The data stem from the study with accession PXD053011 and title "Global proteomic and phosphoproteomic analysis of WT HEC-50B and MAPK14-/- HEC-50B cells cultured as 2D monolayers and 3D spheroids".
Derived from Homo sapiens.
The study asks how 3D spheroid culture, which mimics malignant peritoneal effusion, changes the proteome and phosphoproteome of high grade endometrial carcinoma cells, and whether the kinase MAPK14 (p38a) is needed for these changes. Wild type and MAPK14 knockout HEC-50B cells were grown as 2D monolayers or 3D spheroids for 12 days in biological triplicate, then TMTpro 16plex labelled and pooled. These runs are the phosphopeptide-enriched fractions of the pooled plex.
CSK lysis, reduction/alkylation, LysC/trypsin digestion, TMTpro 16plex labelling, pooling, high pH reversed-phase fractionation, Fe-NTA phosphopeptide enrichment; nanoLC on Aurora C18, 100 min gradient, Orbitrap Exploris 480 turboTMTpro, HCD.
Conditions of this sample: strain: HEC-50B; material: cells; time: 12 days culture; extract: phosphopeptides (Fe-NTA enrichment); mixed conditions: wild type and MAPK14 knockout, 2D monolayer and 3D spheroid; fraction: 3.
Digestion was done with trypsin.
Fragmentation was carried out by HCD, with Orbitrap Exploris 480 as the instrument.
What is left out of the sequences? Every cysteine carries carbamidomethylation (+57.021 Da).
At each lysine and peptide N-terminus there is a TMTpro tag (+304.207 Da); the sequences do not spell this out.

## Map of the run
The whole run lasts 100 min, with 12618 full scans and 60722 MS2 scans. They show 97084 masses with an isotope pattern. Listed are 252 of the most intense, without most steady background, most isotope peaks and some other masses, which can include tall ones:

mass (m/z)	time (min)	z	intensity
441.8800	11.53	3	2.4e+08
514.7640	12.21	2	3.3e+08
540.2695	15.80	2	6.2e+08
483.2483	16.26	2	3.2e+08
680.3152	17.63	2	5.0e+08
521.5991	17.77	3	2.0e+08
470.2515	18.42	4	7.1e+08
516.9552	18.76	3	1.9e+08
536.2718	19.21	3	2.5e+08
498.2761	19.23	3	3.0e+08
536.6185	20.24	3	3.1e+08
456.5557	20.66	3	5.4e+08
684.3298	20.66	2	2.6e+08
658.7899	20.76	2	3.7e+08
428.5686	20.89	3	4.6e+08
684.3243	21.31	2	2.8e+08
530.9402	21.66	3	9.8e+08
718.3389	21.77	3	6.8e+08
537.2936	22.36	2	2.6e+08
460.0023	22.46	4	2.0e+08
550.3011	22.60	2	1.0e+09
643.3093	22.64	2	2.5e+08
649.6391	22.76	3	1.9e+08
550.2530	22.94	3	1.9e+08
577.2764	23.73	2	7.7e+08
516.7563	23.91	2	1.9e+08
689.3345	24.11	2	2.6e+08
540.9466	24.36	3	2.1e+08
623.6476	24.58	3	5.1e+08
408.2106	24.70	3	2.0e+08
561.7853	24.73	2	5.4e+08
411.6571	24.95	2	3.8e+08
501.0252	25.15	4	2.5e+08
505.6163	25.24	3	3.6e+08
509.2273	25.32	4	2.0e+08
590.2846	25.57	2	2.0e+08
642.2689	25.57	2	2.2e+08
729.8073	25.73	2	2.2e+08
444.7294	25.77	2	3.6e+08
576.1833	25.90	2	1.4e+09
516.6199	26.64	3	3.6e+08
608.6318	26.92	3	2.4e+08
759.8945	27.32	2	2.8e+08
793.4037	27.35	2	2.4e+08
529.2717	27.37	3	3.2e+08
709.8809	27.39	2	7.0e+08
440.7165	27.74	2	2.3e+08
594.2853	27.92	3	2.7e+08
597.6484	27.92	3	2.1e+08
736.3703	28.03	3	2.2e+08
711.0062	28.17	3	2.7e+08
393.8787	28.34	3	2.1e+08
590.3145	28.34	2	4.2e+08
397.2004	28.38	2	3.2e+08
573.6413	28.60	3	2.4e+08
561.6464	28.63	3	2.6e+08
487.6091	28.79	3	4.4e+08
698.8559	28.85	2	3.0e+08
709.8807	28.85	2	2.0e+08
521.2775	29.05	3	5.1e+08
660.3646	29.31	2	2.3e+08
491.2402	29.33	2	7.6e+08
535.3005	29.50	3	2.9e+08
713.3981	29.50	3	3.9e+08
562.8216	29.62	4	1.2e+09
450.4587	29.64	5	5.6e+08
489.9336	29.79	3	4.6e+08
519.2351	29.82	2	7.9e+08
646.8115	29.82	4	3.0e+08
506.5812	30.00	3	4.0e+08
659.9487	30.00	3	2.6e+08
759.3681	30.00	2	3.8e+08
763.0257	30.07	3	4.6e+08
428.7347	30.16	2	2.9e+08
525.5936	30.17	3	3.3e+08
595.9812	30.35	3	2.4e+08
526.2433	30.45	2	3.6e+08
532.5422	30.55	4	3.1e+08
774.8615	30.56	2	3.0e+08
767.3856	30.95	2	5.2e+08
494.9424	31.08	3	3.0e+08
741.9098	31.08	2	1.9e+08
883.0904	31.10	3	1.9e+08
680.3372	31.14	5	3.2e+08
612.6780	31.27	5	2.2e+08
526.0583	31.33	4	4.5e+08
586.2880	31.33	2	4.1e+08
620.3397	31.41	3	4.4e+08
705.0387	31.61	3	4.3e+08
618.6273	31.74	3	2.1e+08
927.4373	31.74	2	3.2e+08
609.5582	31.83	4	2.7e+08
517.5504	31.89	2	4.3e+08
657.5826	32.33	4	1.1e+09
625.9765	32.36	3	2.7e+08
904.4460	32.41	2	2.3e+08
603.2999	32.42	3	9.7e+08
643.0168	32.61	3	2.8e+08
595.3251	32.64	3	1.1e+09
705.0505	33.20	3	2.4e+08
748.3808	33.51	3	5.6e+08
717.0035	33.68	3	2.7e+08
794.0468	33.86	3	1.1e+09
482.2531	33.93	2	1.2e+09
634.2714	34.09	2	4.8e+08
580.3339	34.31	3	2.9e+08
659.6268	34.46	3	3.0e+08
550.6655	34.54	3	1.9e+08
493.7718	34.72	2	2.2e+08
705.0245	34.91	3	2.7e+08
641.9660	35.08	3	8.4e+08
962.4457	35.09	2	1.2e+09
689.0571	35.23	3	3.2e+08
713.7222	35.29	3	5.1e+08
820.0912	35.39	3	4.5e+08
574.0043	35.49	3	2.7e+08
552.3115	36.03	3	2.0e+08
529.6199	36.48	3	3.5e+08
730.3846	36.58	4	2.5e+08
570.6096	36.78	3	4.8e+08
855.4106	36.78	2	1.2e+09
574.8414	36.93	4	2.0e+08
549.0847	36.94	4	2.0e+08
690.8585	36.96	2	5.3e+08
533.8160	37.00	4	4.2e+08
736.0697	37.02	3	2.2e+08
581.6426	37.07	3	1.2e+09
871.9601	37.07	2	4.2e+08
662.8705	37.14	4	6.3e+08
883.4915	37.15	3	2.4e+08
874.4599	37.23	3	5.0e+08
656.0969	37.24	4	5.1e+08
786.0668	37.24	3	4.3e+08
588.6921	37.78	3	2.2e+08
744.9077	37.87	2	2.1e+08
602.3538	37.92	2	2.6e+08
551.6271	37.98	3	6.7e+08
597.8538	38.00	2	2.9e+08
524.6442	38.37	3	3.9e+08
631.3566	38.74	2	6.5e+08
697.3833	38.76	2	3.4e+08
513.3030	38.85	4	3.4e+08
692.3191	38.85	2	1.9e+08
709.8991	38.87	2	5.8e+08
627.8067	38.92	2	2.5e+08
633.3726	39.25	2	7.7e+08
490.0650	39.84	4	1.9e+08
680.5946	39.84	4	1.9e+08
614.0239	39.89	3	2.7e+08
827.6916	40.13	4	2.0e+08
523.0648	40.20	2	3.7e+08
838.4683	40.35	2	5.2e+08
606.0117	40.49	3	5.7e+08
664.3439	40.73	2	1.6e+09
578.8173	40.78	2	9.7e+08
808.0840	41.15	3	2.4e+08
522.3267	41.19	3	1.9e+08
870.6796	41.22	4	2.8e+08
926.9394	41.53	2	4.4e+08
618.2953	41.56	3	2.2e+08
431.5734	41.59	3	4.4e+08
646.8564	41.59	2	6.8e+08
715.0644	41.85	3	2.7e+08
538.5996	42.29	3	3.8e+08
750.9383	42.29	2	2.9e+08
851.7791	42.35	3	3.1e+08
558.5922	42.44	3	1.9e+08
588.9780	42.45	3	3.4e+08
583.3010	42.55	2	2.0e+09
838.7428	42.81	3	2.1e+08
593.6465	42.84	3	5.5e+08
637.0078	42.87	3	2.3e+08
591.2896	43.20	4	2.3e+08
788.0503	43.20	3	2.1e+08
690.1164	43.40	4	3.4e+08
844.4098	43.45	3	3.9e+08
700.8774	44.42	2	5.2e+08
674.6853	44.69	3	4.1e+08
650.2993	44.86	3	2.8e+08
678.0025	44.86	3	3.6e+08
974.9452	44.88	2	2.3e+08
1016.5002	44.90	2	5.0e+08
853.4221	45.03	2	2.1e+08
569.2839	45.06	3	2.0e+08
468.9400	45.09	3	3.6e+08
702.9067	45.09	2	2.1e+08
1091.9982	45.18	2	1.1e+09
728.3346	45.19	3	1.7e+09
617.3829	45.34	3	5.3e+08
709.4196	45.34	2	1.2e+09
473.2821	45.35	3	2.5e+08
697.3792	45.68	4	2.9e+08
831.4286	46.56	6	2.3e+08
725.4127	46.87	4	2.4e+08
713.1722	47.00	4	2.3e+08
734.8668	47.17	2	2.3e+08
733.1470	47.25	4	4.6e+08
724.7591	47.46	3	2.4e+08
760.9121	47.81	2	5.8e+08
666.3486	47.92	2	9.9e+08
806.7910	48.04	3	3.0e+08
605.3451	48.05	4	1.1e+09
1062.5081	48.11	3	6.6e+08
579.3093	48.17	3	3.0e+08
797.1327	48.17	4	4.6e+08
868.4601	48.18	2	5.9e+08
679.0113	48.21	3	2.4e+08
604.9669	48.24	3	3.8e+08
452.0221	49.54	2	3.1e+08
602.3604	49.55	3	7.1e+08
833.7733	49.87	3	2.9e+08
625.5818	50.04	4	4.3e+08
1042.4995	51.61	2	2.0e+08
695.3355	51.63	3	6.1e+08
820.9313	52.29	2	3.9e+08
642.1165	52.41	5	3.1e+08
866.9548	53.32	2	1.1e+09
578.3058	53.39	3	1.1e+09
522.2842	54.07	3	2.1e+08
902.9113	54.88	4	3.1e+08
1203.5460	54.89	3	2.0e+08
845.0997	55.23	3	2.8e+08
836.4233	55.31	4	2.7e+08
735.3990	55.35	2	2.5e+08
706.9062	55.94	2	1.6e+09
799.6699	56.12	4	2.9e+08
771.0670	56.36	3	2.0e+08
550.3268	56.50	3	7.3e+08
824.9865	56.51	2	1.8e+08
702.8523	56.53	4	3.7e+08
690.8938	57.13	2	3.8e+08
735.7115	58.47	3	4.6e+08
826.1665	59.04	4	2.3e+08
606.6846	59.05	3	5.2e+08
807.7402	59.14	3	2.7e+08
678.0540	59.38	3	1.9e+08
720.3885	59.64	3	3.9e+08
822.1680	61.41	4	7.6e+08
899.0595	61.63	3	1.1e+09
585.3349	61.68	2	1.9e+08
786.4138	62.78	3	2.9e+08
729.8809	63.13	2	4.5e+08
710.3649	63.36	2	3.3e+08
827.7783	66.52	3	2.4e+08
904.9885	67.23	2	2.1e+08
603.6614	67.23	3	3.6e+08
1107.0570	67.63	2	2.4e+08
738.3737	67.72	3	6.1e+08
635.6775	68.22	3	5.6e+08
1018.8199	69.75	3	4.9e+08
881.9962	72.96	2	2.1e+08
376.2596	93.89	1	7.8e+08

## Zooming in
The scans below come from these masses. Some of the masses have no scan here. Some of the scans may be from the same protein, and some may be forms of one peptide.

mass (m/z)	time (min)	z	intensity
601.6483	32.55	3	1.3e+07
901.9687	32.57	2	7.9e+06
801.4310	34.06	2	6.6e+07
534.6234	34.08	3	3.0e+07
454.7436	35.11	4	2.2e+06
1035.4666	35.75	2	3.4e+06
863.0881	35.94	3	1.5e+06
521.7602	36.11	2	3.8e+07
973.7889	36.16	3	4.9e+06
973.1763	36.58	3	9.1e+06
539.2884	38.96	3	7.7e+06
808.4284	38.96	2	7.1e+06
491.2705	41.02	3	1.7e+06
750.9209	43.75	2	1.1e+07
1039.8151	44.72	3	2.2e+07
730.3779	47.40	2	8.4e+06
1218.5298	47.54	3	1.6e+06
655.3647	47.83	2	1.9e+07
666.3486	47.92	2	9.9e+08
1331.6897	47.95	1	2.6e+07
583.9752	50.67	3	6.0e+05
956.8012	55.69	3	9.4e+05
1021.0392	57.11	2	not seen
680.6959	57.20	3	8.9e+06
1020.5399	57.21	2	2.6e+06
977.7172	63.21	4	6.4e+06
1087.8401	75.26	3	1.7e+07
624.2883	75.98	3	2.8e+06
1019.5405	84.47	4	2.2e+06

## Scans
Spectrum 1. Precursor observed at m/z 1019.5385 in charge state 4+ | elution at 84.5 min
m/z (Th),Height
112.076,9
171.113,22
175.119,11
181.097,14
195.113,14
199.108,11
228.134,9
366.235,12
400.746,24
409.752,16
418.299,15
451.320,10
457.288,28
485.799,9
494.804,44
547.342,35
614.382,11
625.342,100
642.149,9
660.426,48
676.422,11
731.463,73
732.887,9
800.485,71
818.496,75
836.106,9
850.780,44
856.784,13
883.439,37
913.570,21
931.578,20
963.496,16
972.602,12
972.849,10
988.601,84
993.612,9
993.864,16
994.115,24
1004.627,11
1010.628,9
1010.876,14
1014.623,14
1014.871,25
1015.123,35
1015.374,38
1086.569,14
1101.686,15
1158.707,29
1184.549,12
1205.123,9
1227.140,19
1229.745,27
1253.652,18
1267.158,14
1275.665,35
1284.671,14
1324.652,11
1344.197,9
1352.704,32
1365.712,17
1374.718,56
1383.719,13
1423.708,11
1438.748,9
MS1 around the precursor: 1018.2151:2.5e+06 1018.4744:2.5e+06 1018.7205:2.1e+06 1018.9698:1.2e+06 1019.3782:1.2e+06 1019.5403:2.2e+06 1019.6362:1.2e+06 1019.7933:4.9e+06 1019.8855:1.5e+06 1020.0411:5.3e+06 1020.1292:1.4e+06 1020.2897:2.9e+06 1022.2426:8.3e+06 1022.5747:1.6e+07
Fragment assignments: {"175.119": "y1 +R", "625.342": "y6", "1184.549": "y11", "1324.652": "y25²⁺", "883.439": "y25³⁺", "1423.708": "y27²⁺ +PT", "418.299": "b1 +L", "547.342": "b2 +E", "660.426": "b3 +L", "731.463": "b4 +A", "818.496": "b5 +S", "931.578": "b6 +L", "988.601": "b7 +G", "1101.686": "b8 +L", "1158.707": "b9 +G", "1229.745": "b10 +A", "1227.140": "y24-H3PO4²⁺", "1275.665": "y25-H3PO4²⁺", "1374.718": "y27-H3PO4²⁺", "1438.748": "y29-H3PO4²⁺", "800.485": "b5-H2O", "913.570": "b6-H2O", "171.113": "LG internal", "181.097": "PT-H2O internal", "195.113": "PP internal", "199.108": "PT internal", "228.134": "GLG internal"}
Potential peptides: {"LELASLGLGAPTPPSGLSQGPTSWLRPPPTS[+79.9663]PGPQAR": "likely", "LELASLGLGAPTPPSGLSQGPTSWLRPPPT[+79.9663]SPGPQAR": "unlikely"}

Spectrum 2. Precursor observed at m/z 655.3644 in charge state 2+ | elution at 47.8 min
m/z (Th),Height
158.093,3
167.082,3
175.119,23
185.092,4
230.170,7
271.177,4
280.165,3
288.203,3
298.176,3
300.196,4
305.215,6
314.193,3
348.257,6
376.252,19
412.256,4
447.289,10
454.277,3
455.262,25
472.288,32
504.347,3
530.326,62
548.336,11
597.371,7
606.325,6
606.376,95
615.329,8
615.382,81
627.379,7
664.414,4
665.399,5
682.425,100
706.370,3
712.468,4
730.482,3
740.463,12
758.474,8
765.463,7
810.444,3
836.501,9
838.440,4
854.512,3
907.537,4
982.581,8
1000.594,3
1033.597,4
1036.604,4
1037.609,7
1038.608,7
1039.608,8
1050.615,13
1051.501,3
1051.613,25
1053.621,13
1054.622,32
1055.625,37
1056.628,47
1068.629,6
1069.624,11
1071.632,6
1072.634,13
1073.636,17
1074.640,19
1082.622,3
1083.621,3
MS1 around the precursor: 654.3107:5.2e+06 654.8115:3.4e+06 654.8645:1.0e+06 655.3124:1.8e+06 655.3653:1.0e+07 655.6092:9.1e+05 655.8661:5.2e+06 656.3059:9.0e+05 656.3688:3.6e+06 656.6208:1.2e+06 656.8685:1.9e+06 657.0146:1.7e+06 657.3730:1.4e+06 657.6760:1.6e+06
Fragment assignments: {"175.119": "y1 +R", "288.203": "y2 +L", "472.288": "y4 +PS", "682.425": "y6 +PL", "376.252": "b1 +A", "447.289": "b2 +A", "838.440": "b5 +T[+79.9663]PL", "158.093": "y1-NH3", "271.177": "y2-NH3", "454.277": "y4-H2O", "455.262": "y4-NH3", "664.414": "y6-H2O", "665.399": "y6-NH3", "765.463": "y7-H3PO4", "836.501": "y8-H3PO4", "530.326": "b3-H3PO4", "627.379": "b4-H3PO4", "740.463": "b5-H3PO4", "348.257": "a1", "810.444": "a5", "606.376": "precursor-H3PO4²⁺", "167.082": "PS-H2O internal", "185.092": "PS internal", "280.165": "LPS-H2O internal", "298.176": "LPS internal", "305.215": "cleaved tag"}
Potential peptides: {"AAT[+79.9663]PLPSLR": "confident"}

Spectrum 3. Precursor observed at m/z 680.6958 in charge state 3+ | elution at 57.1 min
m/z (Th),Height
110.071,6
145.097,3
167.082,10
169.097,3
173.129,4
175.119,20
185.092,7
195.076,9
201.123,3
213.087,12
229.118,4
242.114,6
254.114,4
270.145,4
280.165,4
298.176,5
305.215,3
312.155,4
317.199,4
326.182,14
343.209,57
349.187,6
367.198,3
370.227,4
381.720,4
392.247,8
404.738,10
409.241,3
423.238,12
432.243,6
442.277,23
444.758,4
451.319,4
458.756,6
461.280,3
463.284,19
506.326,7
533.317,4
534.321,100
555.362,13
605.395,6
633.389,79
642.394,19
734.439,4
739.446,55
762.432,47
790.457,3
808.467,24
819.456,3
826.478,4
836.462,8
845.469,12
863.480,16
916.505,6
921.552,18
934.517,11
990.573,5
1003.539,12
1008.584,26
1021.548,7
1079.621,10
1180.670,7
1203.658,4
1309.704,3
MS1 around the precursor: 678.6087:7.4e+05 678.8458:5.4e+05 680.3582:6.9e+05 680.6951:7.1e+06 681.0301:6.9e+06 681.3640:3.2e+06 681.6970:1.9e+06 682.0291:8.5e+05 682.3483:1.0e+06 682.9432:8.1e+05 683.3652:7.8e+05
Fragment assignments: {"175.119": "y1 +R", "343.209": "y3 +PA", "442.277": "y4 +V", "555.362": "y5 +L", "642.394": "y6 +S", "739.446": "y7 +P", "370.227": "y7²⁺", "392.247": "b1 +S", "463.284": "b2 +A", "534.321": "b3 +A", "633.389": "b4 +V", "762.432": "b5 +E", "863.480": "b6 +T", "934.517": "b7 +A", "1021.548": "b8 +S", "326.182": "y3-NH3", "808.467": "y8-H3PO4", "404.738": "y8-H3PO4²⁺", "921.552": "y9-H3PO4", "461.280": "y9-H3PO4²⁺", "1008.584": "y10-H3PO4", "1079.621": "y11-H3PO4", "1180.670": "y12-H3PO4", "1309.704": "y13-H3PO4", "845.469": "b6-H2O", "916.505": "b7-H2O", "1003.539": "b8-H2O", "1203.658": "b10-H3PO4", "506.326": "a3", "605.395": "a4", "734.439": "a5", "167.082": "PS-H2O internal", "169.097": "PA internal", "173.129": "SL-CO internal", "185.092": "PS internal", "201.123": "SL internal", "229.118": "VE internal", "280.165": "PSL-H2O internal", "298.176": "PSL internal", "305.215": "cleaved tag"}
Potential peptides: {"SAAVETASLS[+79.9663]PSLVPAR": "confident"}

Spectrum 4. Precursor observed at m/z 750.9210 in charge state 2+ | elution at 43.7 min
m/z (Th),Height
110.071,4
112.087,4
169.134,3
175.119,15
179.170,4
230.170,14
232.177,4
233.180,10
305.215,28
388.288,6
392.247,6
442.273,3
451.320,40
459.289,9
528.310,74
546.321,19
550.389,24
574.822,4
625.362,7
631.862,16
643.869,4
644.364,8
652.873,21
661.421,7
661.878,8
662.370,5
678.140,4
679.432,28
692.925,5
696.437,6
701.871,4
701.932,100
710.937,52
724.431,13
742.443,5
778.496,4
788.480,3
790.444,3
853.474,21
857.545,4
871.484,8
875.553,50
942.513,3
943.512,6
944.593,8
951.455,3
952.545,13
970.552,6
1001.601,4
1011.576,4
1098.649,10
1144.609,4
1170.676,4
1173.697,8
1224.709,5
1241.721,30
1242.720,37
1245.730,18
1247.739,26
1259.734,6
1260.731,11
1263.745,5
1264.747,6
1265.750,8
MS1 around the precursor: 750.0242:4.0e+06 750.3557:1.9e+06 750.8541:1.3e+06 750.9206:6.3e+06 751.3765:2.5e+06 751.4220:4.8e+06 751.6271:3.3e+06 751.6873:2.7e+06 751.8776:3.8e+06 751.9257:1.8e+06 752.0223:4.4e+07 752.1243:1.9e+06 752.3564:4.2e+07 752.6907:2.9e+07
Fragment assignments: {"451.320": "y1 +K", "550.389": "y2 +V", "679.432": "y3 +E", "778.496": "y4 +V", "875.553": "y5 +P", "459.289": "b2 +PG", "951.455": "b6", "661.421": "y3-H2O", "857.545": "y5-H2O", "1001.601": "y7-H3PO4", "528.310": "b3-H3PO4", "625.362": "b4-H3PO4", "724.431": "b5-H3PO4", "853.474": "b6-H3PO4", "952.545": "b7-H3PO4", "701.932": "precursor-H3PO4²⁺", "305.215": "cleaved tag"}
Potential peptides: {"PGS[+79.9663]PVEVK": "confident"}

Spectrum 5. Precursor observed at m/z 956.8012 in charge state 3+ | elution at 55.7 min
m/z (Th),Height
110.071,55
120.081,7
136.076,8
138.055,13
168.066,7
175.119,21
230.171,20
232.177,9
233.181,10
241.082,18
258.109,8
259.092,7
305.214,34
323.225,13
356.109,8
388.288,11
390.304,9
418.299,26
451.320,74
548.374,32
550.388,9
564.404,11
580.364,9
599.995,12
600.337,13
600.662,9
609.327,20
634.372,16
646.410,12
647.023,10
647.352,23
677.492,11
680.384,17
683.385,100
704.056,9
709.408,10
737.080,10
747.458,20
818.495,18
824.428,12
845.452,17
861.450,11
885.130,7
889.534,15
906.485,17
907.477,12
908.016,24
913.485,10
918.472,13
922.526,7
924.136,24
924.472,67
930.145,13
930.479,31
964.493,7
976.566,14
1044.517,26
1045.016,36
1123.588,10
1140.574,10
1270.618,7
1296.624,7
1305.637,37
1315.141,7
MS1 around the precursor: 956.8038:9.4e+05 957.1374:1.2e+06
Fragment assignments: {"451.320": "y1 +K", "580.364": "y2 +E", "709.408": "y3 +E", "824.428": "y4 +D", "1140.574": "y7 +NTT", "418.299": "b1 +L", "634.372": "b3 +SE", "747.458": "b4 +L", "818.495": "b5 +A", "889.534": "b6 +A", "976.566": "b7 +S", "907.477": "y5-H2O", "390.304": "a1", "305.214": "cleaved tag"}
Potential peptides: {"LSELAASTS[+79.9663]VQEQNTTDEEK": "possible", "LSELAAST[+79.9663]SVQEQNTTDEEK": "unlikely", "LSELAASTSVQEQNTT[+79.9663]DEEK": "unlikely"}

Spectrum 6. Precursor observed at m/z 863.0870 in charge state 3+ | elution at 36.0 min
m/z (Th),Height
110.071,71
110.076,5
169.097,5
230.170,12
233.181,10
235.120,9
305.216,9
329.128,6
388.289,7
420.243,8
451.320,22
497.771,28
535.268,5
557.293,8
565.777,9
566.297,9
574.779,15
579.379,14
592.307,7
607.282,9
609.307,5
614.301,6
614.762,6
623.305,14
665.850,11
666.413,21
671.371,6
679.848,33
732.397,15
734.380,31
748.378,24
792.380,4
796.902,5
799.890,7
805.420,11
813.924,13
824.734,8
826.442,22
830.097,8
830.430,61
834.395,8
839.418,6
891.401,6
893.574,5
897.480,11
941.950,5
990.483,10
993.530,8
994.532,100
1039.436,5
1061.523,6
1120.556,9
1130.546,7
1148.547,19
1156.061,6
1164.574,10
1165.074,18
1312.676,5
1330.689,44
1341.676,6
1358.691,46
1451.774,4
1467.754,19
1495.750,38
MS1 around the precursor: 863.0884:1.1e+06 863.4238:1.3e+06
Fragment assignments: {"451.320": "y1 +K", "579.379": "y2 +Q", "666.413": "y3 +S", "826.442": "y4 +C", "897.480": "y5 +A", "994.532": "y6 +P", "497.771": "y6²⁺", "566.297": "y7²⁺ +H", "671.371": "y9²⁺ +PL", "557.293": "y7-H2O²⁺", "732.397": "b4-H3PO4", "990.483": "b6-H3PO4", "1061.523": "b7-H3PO4", "1148.547": "b8-H3PO4", "574.779": "b8-H3PO4²⁺", "614.762": "b8-H2O²⁺", "623.305": "b9-H3PO4²⁺", "1358.691": "b10-H3PO4", "679.848": "b10-H3PO4²⁺", "1495.750": "b11-H3PO4", "748.378": "b11-H3PO4²⁺", "796.902": "b12-H3PO4²⁺", "830.430": "precursor-H3PO4³⁺", "169.097": "PA internal", "235.120": "HP internal", "329.128": "PAC internal", "110.071": "imm H", "305.216": "cleaved tag"}
Potential peptides: {"SRS[+79.9663]DEEASPLHPACSQK": "possible", "S[+79.9663]RSDEEASPLHPACSQK": "unlikely", "SRSDEEAS[+79.9663]PLHPACSQK": "unlikely"}

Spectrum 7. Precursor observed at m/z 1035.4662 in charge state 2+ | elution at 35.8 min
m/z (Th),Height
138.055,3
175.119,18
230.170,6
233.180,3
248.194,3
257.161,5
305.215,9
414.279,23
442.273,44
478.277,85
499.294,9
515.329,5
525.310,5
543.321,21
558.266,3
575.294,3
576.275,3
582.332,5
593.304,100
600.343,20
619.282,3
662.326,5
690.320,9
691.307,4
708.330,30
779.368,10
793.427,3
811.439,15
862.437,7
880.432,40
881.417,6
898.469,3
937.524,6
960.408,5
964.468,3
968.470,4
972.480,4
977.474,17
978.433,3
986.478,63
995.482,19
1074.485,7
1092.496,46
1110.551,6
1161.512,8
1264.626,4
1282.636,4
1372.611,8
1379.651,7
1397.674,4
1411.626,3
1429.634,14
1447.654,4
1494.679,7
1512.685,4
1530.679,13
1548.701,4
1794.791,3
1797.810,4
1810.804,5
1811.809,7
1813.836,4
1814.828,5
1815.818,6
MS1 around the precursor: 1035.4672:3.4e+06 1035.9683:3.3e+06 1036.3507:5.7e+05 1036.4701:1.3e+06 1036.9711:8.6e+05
Fragment assignments: {"175.119": "y1 +R", "619.282": "y5", "811.439": "b5", "898.469": "b6 +S", "1074.485": "y10-H3PO4", "1161.512": "y11-H3PO4", "793.427": "b5-H2O", "1797.810": "b15-H3PO4", "986.478": "precursor-H3PO4²⁺", "305.215": "cleaved tag"}
Potential peptides: {"QHSPGSADS[+79.9663]LSNDSQR": "possible", "QHSPGSADSLS[+79.9663]NDSQR": "unlikely", "QHSPGS[+79.9663]ADSLSNDSQR": "unlikely"}

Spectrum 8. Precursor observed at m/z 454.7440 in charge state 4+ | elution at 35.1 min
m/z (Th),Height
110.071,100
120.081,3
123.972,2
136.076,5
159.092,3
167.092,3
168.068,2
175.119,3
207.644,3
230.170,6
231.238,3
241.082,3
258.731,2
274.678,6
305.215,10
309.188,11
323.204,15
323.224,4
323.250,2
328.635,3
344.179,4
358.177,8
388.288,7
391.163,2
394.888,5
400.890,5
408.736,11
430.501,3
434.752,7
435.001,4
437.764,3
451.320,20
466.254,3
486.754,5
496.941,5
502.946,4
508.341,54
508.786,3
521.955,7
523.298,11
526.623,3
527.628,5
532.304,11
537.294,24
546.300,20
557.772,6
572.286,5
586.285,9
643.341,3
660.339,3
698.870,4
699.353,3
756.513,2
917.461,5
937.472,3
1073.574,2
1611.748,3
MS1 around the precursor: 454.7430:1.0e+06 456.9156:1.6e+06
Fragment assignments: {"451.320": "y1 +K", "508.341": "y2 +G", "323.204": "y3²⁺ +H", "408.736": "y6²⁺ +GGG", "274.678": "b2²⁺ +SR", "358.177": "b3²⁺ +S[+79.9663]", "557.772": "b7²⁺", "586.285": "b8²⁺ +G", "309.188": "b3-H3PO4²⁺", "508.786": "b7-H3PO4²⁺", "1073.574": "b8-H3PO4", "537.294": "b8-H3PO4²⁺", "110.071": "imm H", "159.092": "imm W", "305.215": "cleaved tag"}
Potential peptides: {"SRS[+79.9663]WVGGGHGK": "probable", "S[+79.9663]RSWVGGGHGK": "unlikely"}

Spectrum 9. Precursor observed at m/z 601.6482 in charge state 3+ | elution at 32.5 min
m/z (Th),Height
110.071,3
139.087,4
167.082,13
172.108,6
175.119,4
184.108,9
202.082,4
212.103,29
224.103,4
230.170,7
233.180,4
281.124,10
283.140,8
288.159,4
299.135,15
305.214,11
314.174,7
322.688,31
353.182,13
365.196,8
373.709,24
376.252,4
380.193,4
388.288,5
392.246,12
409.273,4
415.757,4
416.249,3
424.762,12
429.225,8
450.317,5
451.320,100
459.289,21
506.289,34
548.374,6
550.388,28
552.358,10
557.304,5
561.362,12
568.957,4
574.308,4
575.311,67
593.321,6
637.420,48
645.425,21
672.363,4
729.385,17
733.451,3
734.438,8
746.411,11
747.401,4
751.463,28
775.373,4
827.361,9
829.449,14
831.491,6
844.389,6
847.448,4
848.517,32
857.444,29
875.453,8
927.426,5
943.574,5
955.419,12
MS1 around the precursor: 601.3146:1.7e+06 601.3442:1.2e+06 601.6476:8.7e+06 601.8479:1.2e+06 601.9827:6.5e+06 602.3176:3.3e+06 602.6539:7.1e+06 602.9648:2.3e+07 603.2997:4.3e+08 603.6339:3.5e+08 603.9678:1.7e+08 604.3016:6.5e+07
Fragment assignments: {"451.320": "y1 +K", "550.388": "y2 +V", "637.420": "y3 +S", "751.463": "y4 +N", "848.517": "y5 +P", "424.762": "y5²⁺", "392.246": "b1 +S", "506.289": "b2 +N", "827.361": "b5 +S[+79.9663]PG", "955.419": "b6 +Q", "733.451": "y4-H2O", "734.438": "y4-NH3", "831.491": "y5-NH3", "415.757": "y5-H2O²⁺", "416.249": "y5-NH3²⁺", "575.311": "b3-H3PO4", "672.363": "b4-H3PO4", "729.385": "b5-H3PO4", "857.444": "b6-H3PO4", "927.426": "a6", "184.108": "PN-CO internal", "202.082": "NS internal", "212.103": "PN internal", "281.124": "PNS-H2O internal", "283.140": "PGQ internal", "299.135": "PNS internal", "380.193": "PGQP internal", "305.214": "cleaved tag"}
Potential peptides: {"SNS[+79.9663]PGQPNSVK": "confident"}

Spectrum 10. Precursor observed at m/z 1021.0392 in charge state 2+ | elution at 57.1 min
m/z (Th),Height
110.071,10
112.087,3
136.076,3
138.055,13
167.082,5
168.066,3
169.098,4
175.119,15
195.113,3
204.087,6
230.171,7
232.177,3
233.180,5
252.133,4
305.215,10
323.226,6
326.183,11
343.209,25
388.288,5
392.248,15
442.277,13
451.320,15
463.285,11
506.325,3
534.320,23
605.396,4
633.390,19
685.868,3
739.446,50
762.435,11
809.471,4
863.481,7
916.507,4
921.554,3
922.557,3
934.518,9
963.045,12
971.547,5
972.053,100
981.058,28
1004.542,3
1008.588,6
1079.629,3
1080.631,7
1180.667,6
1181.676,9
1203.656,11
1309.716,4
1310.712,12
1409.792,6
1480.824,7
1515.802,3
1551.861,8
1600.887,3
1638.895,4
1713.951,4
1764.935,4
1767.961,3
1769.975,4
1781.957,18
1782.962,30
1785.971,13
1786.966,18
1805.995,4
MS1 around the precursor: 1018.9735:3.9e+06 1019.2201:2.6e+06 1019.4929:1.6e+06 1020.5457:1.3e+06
Fragment assignments: {"175.119": "y1 +R", "343.209": "y3 +PA", "442.277": "y4 +V", "739.446": "y7 +PSL", "392.248": "b1 +S", "463.285": "b2 +A", "534.320": "b3 +A", "633.390": "b4 +V", "762.435": "b5 +E", "863.481": "b6 +T", "934.518": "b7 +A", "326.183": "y3-NH3", "921.554": "y9-H3PO4", "1008.588": "y10-H3PO4", "1079.629": "y11-H3PO4", "1180.667": "y12-H3PO4", "1309.716": "y13-H3PO4", "916.507": "b7-H2O", "1203.656": "b10-H3PO4", "506.325": "a3", "605.396": "a4", "971.547": "precursor-H3PO4²⁺", "112.087": "imm R-NH3", "305.215": "cleaved tag", "922.557": "y9-H3PO4 M+1", "972.053": "precursor-H3PO4²⁺ M+1", "1080.631": "y11-H3PO4 M+1", "1181.676": "y12-H3PO4 M+1", "1310.712": "y13-H3PO4 M+1"}
Potential peptides: {"SAAVETASLS[+79.9663]PSLVPAR selected as M+1": "probable"}

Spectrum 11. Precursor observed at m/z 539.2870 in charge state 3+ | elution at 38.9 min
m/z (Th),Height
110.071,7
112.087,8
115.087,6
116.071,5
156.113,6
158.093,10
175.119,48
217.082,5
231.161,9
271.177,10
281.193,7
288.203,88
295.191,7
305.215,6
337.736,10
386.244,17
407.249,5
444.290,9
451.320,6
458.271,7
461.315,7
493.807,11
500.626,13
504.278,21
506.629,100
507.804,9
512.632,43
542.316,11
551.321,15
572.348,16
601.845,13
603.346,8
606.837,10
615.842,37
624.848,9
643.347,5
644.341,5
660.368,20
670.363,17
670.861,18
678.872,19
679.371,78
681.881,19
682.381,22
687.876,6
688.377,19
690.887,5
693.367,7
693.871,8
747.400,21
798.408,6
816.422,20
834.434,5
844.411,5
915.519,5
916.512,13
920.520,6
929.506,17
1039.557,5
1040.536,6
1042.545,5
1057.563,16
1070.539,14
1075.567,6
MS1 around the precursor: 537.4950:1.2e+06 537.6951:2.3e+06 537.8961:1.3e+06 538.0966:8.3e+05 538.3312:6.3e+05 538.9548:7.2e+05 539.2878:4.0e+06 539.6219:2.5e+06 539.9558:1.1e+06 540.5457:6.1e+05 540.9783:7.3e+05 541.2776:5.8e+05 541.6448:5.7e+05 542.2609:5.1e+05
Fragment assignments: {"175.119": "y1 +R", "288.203": "y2 +I", "504.278": "y4 +SE", "603.346": "y5 +V", "660.368": "y6 +G", "747.400": "y7 +S", "461.315": "b1 +R", "231.161": "b1²⁺", "295.191": "b2²⁺ +Q", "158.093": "y1-NH3", "271.177": "y2-NH3", "643.347": "y6-NH3", "816.422": "y8-H3PO4", "929.506": "y9-H3PO4", "1057.563": "y10-H3PO4", "572.348": "b2-NH3", "386.244": "b4-H3PO4²⁺", "458.271": "b6-H3PO4²⁺", "507.804": "b7-H3PO4²⁺", "551.321": "b8-H3PO4²⁺", "615.842": "b9-H3PO4²⁺", "506.629": "precursor-H3PO4³⁺", "217.082": "SE internal", "112.087": "imm R-NH3", "305.215": "cleaved tag"}
Potential peptides: {"RQLS[+79.9663]SGVSEIR": "confident"}

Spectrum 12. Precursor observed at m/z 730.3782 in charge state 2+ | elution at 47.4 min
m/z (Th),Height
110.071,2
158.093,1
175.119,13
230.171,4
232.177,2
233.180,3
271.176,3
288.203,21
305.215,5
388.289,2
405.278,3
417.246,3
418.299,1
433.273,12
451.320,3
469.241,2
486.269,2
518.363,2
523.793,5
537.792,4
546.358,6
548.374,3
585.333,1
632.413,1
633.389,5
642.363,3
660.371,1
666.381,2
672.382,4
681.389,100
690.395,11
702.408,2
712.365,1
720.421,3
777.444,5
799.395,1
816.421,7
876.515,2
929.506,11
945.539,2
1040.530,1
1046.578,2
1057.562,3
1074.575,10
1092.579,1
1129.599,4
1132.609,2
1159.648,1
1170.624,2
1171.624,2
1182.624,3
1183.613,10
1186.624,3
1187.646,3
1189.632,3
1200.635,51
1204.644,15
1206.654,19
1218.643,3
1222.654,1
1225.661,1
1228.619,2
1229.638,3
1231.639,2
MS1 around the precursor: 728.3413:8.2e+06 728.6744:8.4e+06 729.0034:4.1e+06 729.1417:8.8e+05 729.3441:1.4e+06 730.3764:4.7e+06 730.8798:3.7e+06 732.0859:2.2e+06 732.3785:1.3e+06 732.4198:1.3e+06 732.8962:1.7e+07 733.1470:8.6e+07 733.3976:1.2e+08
Fragment assignments: {"175.119": "y1 +R", "288.203": "y2 +I", "417.246": "y3 +E", "433.273": "b1 +Q", "546.358": "b2 +L", "633.389": "b3 +S", "720.421": "b4 +S", "777.444": "b5 +G", "876.515": "b6 +V", "158.093": "y1-NH3", "271.176": "y2-NH3", "486.269": "y4-H3PO4", "585.333": "y5-H3PO4", "642.363": "y6-H3PO4", "816.421": "y8-H3PO4", "929.506": "y9-H3PO4", "702.408": "b4-H2O", "945.539": "b7-H3PO4", "1074.575": "b8-H3PO4", "405.278": "a1", "518.363": "a2", "681.389": "precursor-H3PO4²⁺", "305.215": "cleaved tag"}
Potential peptides: {"QLSSGVS[+79.9663]EIR": "confident"}

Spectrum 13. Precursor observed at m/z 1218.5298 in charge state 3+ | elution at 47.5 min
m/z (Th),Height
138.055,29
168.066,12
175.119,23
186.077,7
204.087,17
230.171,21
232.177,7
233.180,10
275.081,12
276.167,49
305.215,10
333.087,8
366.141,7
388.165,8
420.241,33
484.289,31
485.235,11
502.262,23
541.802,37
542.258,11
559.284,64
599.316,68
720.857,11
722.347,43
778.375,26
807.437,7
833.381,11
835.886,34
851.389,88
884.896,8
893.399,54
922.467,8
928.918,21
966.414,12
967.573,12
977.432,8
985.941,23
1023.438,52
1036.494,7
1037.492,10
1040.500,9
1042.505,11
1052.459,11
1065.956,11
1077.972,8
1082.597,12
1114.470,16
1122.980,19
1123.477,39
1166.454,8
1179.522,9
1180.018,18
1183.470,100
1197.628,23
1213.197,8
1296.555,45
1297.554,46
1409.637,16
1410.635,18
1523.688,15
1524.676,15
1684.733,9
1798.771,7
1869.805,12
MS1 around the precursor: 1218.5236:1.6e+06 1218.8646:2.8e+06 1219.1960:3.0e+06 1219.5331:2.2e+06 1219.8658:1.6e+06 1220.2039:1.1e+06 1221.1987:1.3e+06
Fragment assignments: {"175.119": "y1 +R", "276.167": "y2 +T", "502.262": "y4 +PE", "559.284": "y5 +G", "722.347": "y6 +Y", "851.389": "y7 +E", "966.414": "y8 +D", "1023.438": "y9 +G", "1183.470": "y10 +C", "1296.555": "y11 +I", "1409.637": "y12 +L", "1523.688": "y13 +N", "420.241": "b1 +D", "967.573": "b3 +KD", "484.289": "b3²⁺", "1082.597": "b4 +D", "541.802": "b4²⁺", "1197.628": "b5 +D", "599.316": "b5²⁺", "720.857": "b8²⁺ +GGE", "778.375": "b9²⁺ +D", "835.886": "b10²⁺ +D", "893.399": "b11²⁺ +D", "928.918": "b12²⁺ +A", "985.941": "b13²⁺ +N", "1065.956": "b14²⁺ +C", "1122.980": "b15²⁺ +N", "1179.522": "b16²⁺ +L", "485.235": "y4-NH3", "542.258": "y5-NH3", "833.381": "y7-H2O", "977.432": "b13-NH3²⁺", "1114.470": "b15-NH3²⁺", "275.081": "NC internal", "333.087": "CGD internal", "388.165": "CNL internal", "305.215": "cleaved tag", "1123.477": "b15²⁺ M+1", "1180.018": "b16²⁺ M+1", "1297.554": "y11 M+1", "1410.635": "y12 M+1"}
Potential peptides: {"DKDDDGGEDDDANCNLICGDEYGPETR": "confident"}

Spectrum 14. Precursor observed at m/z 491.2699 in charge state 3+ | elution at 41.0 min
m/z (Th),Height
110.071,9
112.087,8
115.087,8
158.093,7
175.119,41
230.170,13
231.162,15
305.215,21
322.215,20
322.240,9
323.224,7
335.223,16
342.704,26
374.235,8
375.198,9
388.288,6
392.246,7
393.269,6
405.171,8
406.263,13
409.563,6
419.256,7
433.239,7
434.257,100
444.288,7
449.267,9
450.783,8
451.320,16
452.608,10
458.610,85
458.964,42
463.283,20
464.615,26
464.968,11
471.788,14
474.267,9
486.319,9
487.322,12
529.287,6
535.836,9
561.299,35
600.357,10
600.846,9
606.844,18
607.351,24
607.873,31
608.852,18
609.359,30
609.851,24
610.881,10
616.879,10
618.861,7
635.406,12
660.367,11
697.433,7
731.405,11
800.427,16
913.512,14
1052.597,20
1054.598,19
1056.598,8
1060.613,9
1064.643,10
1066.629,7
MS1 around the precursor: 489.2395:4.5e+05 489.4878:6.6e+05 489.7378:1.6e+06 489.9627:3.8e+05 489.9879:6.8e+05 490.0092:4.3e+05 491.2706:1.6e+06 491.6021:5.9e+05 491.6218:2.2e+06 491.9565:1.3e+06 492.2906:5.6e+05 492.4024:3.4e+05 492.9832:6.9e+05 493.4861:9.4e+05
Fragment assignments: {"175.119": "y1 +R", "375.198": "y3 +AE", "474.267": "y4 +V", "561.299": "y5 +S", "660.367": "y6 +V", "731.405": "y7 +A", "231.162": "b1²⁺ +R", "158.093": "y1-NH3", "800.427": "y8-H3PO4", "913.512": "y9-H3PO4", "322.215": "b3-H3PO4²⁺", "450.783": "b6-H3PO4²⁺", "535.836": "b8-H3PO4²⁺", "600.357": "b9-H3PO4²⁺", "458.610": "precursor-H3PO4³⁺", "112.087": "imm R-NH3", "305.215": "cleaved tag"}
Potential peptides: {"RIS[+79.9663]AVSVAER": "confident"}

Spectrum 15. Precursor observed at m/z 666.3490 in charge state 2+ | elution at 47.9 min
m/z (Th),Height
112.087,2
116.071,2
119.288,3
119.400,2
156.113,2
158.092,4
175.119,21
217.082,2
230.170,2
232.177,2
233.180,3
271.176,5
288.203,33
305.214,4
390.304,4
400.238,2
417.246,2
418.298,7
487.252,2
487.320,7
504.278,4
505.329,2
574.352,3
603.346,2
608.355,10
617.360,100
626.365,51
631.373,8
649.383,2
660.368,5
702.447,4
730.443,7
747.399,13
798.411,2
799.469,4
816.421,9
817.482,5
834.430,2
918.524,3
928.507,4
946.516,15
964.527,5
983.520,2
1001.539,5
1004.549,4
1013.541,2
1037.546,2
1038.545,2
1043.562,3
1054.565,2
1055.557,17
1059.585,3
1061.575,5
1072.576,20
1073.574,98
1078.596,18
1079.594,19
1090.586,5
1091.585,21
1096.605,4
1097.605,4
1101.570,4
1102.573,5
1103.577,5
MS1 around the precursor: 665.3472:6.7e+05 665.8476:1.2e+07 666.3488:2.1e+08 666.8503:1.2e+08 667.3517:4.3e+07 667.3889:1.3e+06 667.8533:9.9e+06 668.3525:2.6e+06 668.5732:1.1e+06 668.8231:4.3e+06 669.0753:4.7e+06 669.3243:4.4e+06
Against scan 12, the neutral mass is about 128.06 Da lighter. Shared peaks include that scan's y1, y2 and y3. Moved by the same mass: scan 12's b2 to 418.298 (b1 here).
Fragment assignments: {"175.119": "y1 +R", "288.203": "y2 +I", "417.246": "y3 +E", "504.278": "y4 +S", "603.346": "y5 +V", "660.368": "y6 +G", "747.399": "y7 +S", "418.298": "b1 +L", "158.092": "y1-NH3", "271.176": "y2-NH3", "487.252": "y4-NH3", "816.421": "y8-H3PO4", "487.320": "b2-H3PO4", "574.352": "b3-H3PO4", "631.373": "b4-H3PO4", "730.443": "b5-H3PO4", "946.516": "b7-H3PO4", "390.304": "a1", "617.360": "precursor-H3PO4²⁺", "217.082": "SE internal", "112.087": "imm R-NH3", "305.214": "cleaved tag"}
Potential peptides: {"LS[+79.9663]SGVSEIR": "probable", "LSS[+79.9663]GVSEIR": "unlikely"}

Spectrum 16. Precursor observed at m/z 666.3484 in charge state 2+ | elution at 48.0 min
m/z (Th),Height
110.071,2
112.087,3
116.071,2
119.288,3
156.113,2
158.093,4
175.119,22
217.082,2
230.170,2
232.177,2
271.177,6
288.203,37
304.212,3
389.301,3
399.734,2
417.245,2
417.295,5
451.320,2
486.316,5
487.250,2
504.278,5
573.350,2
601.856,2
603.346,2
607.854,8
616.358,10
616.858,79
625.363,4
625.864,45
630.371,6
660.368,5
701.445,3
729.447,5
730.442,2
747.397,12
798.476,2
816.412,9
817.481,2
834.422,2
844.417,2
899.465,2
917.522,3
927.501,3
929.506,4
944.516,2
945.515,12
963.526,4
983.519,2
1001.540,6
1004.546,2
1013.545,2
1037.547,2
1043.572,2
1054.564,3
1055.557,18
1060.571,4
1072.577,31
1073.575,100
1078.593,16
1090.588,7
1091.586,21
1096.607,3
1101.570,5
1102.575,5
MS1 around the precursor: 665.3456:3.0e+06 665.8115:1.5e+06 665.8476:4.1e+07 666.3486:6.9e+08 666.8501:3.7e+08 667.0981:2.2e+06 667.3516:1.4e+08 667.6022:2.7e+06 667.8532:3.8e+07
Same precursor as scan 15 and at about the same time. Recurring here: scan 15's y1, y2, y3, y4, y5, y6 and y7.
Fragment assignments: {"175.119": "y1 +R", "288.203": "y2 +I", "417.245": "y3 +E", "504.278": "y4 +S", "603.346": "y5 +V", "660.368": "y6 +G", "747.397": "y7 +S", "158.093": "y1-NH3", "271.177": "y2-NH3", "487.250": "y4-NH3", "730.442": "b5-H3PO4", "817.481": "b6-H3PO4", "112.087": "imm R-NH3"}
Potential peptides: {"LS[+79.9663]SGVSEIR": "probable"}

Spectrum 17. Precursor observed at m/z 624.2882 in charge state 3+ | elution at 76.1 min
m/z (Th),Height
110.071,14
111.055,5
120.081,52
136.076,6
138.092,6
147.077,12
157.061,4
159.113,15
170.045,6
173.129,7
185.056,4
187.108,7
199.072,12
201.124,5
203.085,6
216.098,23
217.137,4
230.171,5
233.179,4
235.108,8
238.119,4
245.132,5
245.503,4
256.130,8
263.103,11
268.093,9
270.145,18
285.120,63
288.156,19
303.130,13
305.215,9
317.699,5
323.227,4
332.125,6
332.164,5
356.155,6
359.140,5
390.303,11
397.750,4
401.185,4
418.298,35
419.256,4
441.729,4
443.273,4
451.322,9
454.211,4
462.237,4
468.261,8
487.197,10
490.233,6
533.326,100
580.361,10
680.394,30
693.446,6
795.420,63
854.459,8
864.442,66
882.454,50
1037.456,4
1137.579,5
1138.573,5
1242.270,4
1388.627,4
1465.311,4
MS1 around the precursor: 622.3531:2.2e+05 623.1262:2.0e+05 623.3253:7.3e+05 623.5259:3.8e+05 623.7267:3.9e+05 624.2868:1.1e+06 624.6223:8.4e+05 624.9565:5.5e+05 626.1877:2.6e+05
Fragment assignments: {"147.077": "y1 +Q", "418.298": "b1 +I", "533.326": "b2 +D", "680.394": "b3 +F", "795.420": "b4 +D", "882.454": "b5 +S", "216.098": "y2-H3PO4", "303.130": "y3-H3PO4", "864.442": "b5-H2O", "1137.579": "b8-H2O", "390.303": "a1", "854.459": "a5", "159.113": "SV-CO internal", "173.129": "SI-CO internal", "187.108": "SV internal", "201.124": "SI internal", "203.085": "MA internal", "217.137": "IM-CO internal", "235.108": "DF-CO internal", "245.132": "IM internal", "263.103": "DF internal", "270.145": "SSI-H2O internal", "288.156": "SSI internal", "332.164": "SIM internal", "120.081": "imm F", "305.215": "cleaved tag", "1138.573": "b8-H2O M+1"}
Potential peptides: {"IDFDSVSSIMASS[+79.9663]Q": "likely", "IDFDSVSSIMAS[+79.9663]SQ": "unlikely"}

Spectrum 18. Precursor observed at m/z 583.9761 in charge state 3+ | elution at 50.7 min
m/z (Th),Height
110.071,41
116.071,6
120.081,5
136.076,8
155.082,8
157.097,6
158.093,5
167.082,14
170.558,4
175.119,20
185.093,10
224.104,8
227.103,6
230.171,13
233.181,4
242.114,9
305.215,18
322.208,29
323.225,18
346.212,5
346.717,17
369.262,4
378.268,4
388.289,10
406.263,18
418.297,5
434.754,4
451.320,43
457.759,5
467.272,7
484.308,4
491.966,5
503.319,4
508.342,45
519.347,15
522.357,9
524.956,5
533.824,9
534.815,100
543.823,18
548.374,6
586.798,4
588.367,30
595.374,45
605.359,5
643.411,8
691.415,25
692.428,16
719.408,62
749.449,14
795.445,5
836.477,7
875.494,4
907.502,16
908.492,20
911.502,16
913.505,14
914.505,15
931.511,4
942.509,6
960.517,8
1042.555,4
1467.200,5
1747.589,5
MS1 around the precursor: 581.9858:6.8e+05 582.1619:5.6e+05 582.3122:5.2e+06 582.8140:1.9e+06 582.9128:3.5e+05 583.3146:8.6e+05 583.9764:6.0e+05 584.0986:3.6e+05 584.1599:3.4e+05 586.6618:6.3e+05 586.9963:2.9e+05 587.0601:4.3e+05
Fragment assignments: {"451.320": "y1 +K", "508.342": "y2 +G", "595.374": "y3 +S", "692.428": "y4 +P", "346.717": "y4²⁺", "749.449": "y5 +G", "836.477": "y6 +S", "467.272": "y7²⁺ +P", "406.263": "b1 +T", "519.347": "b2 +L", "588.367": "b3-H3PO4", "719.408": "b4-H3PO4", "960.517": "b7-H3PO4", "378.268": "a1", "224.104": "PSG-H2O internal", "242.114": "PSG internal", "305.215": "cleaved tag"}
Potential peptides: {"TLS[+79.9663]MPSGPSGK": "confident"}

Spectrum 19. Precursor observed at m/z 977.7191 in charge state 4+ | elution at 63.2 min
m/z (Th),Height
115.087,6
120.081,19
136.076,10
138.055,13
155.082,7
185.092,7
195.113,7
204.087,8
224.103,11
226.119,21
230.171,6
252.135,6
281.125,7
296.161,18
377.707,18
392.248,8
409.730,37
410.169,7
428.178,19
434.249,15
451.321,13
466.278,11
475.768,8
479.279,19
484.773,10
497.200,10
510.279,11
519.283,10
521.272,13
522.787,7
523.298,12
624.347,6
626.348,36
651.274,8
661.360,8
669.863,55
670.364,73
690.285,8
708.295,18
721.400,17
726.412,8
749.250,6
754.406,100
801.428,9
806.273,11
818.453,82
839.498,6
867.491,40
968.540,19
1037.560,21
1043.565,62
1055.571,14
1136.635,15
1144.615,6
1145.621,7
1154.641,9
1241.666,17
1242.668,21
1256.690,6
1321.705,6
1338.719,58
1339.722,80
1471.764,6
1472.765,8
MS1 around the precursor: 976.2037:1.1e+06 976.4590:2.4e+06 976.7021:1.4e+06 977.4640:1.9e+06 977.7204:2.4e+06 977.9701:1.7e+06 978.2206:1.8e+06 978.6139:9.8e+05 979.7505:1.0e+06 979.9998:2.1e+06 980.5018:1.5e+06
Fragment assignments: {"466.278": "y4", "523.298": "y5 +G", "624.347": "y6 +T", "721.400": "y7 +P", "818.453": "y8 +P", "409.730": "y8²⁺", "1043.565": "y10 +PQ", "1144.615": "y11 +T", "1241.666": "y12 +P", "1338.719": "y13 +P", "669.863": "y13²⁺", "392.248": "b1 +S", "479.279": "b2 +S", "626.348": "b3 +F", "754.406": "b4 +Q", "867.491": "b5 +I", "968.540": "b6 +T", "1055.571": "b7 +S", "1154.641": "b8 +V", "1471.764": "b11 +TTD", "801.428": "y8-NH3", "1037.560": "b7-H2O", "1136.635": "b8-H2O", "726.412": "a4", "839.498": "a5", "155.082": "GP internal", "195.113": "PP internal", "226.119": "PQ internal", "252.135": "GPP internal", "296.161": "PPT internal", "428.178": "PGASD internal", "521.272": "PPTPQ internal", "120.081": "imm F", "136.076": "imm Y", "670.364": "y13²⁺ M+1", "1145.621": "y11 M+1", "1242.668": "y12 M+1", "1339.722": "y13 M+1", "1472.765": "b11 M+1"}
Potential peptides: {"SSFQITSVTTDYEGPGS[+79.9663]PGASDPPTPQPPTGPPPR selected as M+1": "likely", "SSFQITSVTTDY[+79.9663]EGPGSPGASDPPTPQPPTGPPPR selected as M+1": "unlikely", "SSFQITSVTTDYEGPGSPGAS[+79.9663]DPPTPQPPTGPPPR selected as M+1": "unlikely"}

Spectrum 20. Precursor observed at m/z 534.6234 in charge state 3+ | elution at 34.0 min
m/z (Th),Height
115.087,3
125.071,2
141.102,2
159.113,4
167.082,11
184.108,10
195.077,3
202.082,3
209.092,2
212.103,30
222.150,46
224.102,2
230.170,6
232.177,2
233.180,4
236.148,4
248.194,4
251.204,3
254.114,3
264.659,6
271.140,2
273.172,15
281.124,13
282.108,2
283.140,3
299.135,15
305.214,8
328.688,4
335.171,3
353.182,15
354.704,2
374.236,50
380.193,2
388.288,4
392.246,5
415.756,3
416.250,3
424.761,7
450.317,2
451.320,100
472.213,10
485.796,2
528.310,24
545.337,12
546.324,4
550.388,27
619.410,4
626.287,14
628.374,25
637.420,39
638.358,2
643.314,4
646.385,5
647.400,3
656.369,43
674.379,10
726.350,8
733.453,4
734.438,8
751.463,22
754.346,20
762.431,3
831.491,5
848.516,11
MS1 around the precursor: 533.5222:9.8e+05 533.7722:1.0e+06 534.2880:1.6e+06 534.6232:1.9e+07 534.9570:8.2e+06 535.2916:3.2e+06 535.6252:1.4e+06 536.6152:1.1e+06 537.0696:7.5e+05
Relative to scan 9, this peptide measures about 201.07 Da lighter. The peaks in common include that scan's y1, y2, y3, y4, y5 and y5²⁺. Shifted by that mass: that scan's b5 to 626.287 (b3 here), b6 to 754.346 (b4 here).
Fragment assignments: {"451.320": "y1 +K", "550.388": "y2 +V", "637.420": "y3 +S", "751.463": "y4 +N", "848.516": "y5 +P", "424.761": "y5²⁺", "472.213": "b1 +S[+79.9663]", "626.287": "b3 +PG", "754.346": "b4 +Q", "619.410": "y3-H2O", "733.453": "y4-H2O", "734.438": "y4-NH3", "831.491": "y5-NH3", "415.756": "y5-H2O²⁺", "416.250": "y5-NH3²⁺", "528.310": "b3-H3PO4", "656.369": "b4-H3PO4", "726.350": "a4", "184.108": "PN-CO internal", "202.082": "NS internal", "212.103": "PN internal", "281.124": "PNS-H2O internal", "283.140": "PGQ internal", "299.135": "PNS internal", "380.193": "PGQP internal", "305.214": "cleaved tag"}
Potential peptides: {"S[+79.9663]PGQPNSVK": "confident"}

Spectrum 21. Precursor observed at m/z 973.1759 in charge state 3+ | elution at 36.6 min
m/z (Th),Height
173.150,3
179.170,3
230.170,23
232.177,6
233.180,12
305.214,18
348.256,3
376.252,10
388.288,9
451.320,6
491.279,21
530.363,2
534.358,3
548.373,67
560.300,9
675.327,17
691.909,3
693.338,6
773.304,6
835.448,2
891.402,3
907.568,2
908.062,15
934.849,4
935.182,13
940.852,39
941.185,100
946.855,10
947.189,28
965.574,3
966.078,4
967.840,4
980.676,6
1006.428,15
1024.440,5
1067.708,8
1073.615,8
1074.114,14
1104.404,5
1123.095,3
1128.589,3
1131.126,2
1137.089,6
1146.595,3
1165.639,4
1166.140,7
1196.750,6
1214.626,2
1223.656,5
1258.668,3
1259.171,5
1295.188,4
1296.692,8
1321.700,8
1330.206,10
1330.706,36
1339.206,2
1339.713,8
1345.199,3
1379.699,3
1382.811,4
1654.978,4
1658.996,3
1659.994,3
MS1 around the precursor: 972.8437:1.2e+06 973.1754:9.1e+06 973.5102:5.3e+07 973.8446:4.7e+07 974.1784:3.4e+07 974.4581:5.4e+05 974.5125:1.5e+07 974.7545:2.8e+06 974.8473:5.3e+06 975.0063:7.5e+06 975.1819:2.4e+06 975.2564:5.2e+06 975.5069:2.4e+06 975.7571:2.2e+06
Fragment assignments: no assignments
Potential peptides: not identified

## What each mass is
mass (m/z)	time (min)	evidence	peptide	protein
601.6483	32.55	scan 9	SNS[+79.9663]PGQPNSVK	RBM25
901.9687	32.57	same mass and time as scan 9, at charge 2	SNS[+79.9663]PGQPNSVK	RBM25
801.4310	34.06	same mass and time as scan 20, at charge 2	S[+79.9663]PGQPNSVK	RBM25
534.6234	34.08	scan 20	S[+79.9663]PGQPNSVK	RBM25
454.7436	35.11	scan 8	SRS[+79.9663]WVGGGHGK (site uncertain)	CLEC16A
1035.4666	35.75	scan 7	QHSPGSADS[+79.9663]LSNDSQR (site uncertain)	CBFA2T2
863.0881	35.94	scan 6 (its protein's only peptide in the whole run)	SRS[+79.9663]DEEASPLHPACSQK (site uncertain)	PLEKHM2 (rests on one peptide)
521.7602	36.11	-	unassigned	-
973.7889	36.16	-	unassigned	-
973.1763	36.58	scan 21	unassigned	-
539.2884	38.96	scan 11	RQLS[+79.9663]SGVSEIR	HSPB1
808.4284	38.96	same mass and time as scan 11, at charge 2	RQLS[+79.9663]SGVSEIR	HSPB1
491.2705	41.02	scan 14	RIS[+79.9663]AVSVAER	DHX9
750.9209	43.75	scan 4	PGS[+79.9663]PVEVK	CBFA2T2
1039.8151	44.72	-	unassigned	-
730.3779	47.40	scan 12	QLSSGVS[+79.9663]EIR	HSPB1
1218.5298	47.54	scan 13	DKDDDGGEDDDANCNLICGDEYGPETR	DHX9
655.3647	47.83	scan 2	AAT[+79.9663]PLPSLR	TSC22D4
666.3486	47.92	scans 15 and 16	LS[+79.9663]SGVSEIR	HSPB1
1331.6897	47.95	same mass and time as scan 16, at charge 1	LS[+79.9663]SGVSEIR	HSPB1
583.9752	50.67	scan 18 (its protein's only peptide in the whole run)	TLS[+79.9663]MPSGPSGK	RIC1 (rests on one peptide)
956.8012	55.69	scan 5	LSELAASTS[+79.9663]VQEQNTTDEEK (site uncertain)	CLEC16A
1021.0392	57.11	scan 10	SAAVETASLS[+79.9663]PSLVPAR selected as M+1	CLEC16A
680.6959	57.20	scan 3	SAAVETASLS[+79.9663]PSLVPAR	CLEC16A
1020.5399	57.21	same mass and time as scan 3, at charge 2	SAAVETASLS[+79.9663]PSLVPAR	CLEC16A
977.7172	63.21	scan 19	SSFQITSVTTDYEGPGS[+79.9663]PGASDPPTPQPPTGPPPR selected as M+1 (site uncertain)	TSC22D4
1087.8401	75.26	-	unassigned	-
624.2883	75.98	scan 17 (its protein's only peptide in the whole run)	IDFDSVSSIMASS[+79.9663]Q (site uncertain)	EIF3K (rests on one peptide)
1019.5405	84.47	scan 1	LELASLGLGAPTPPSGLSQGPTSWLRPPPTS[+79.9663]PGPQAR (site uncertain)	TSC22D4

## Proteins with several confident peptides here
- Scans 1, 2 and 19: 3 peptides of TSC22 domain family protein 4 (TSC22D4, Q9Y3Q8). These scans cover residues 8-42, 128-164 and 209-217 of its 395 residues.
- Scans 3, 5, 8 and 10: 3 peptides of Protein CLEC16A (CLEC16A, Q2KHT3). These scans cover residues 5-15, 446-465 and 971-987 of its 1053 residues.
- Scans 4 and 7: 2 peptides of Protein CBFA2T2 (CBFA2T2, O43439). These scans cover residues 31-38 and 407-422 of its 604 residues.
- Scans 9 and 20: 2 peptides of RNA-binding protein 25 (RBM25, P49756). These scans cover residues 675-685 of its 843 residues.
- Scans 11, 12, 15 and 16: 3 peptides of Heat shock protein beta-1 (HSPB1, P04792). These scans cover residues 79-89 of its 205 residues.
- Scans 13 and 14: 2 peptides of ATP-dependent RNA helicase A (DHX9, Q08211). These scans cover residues 447-456 and 595-621 of its 1270 residues.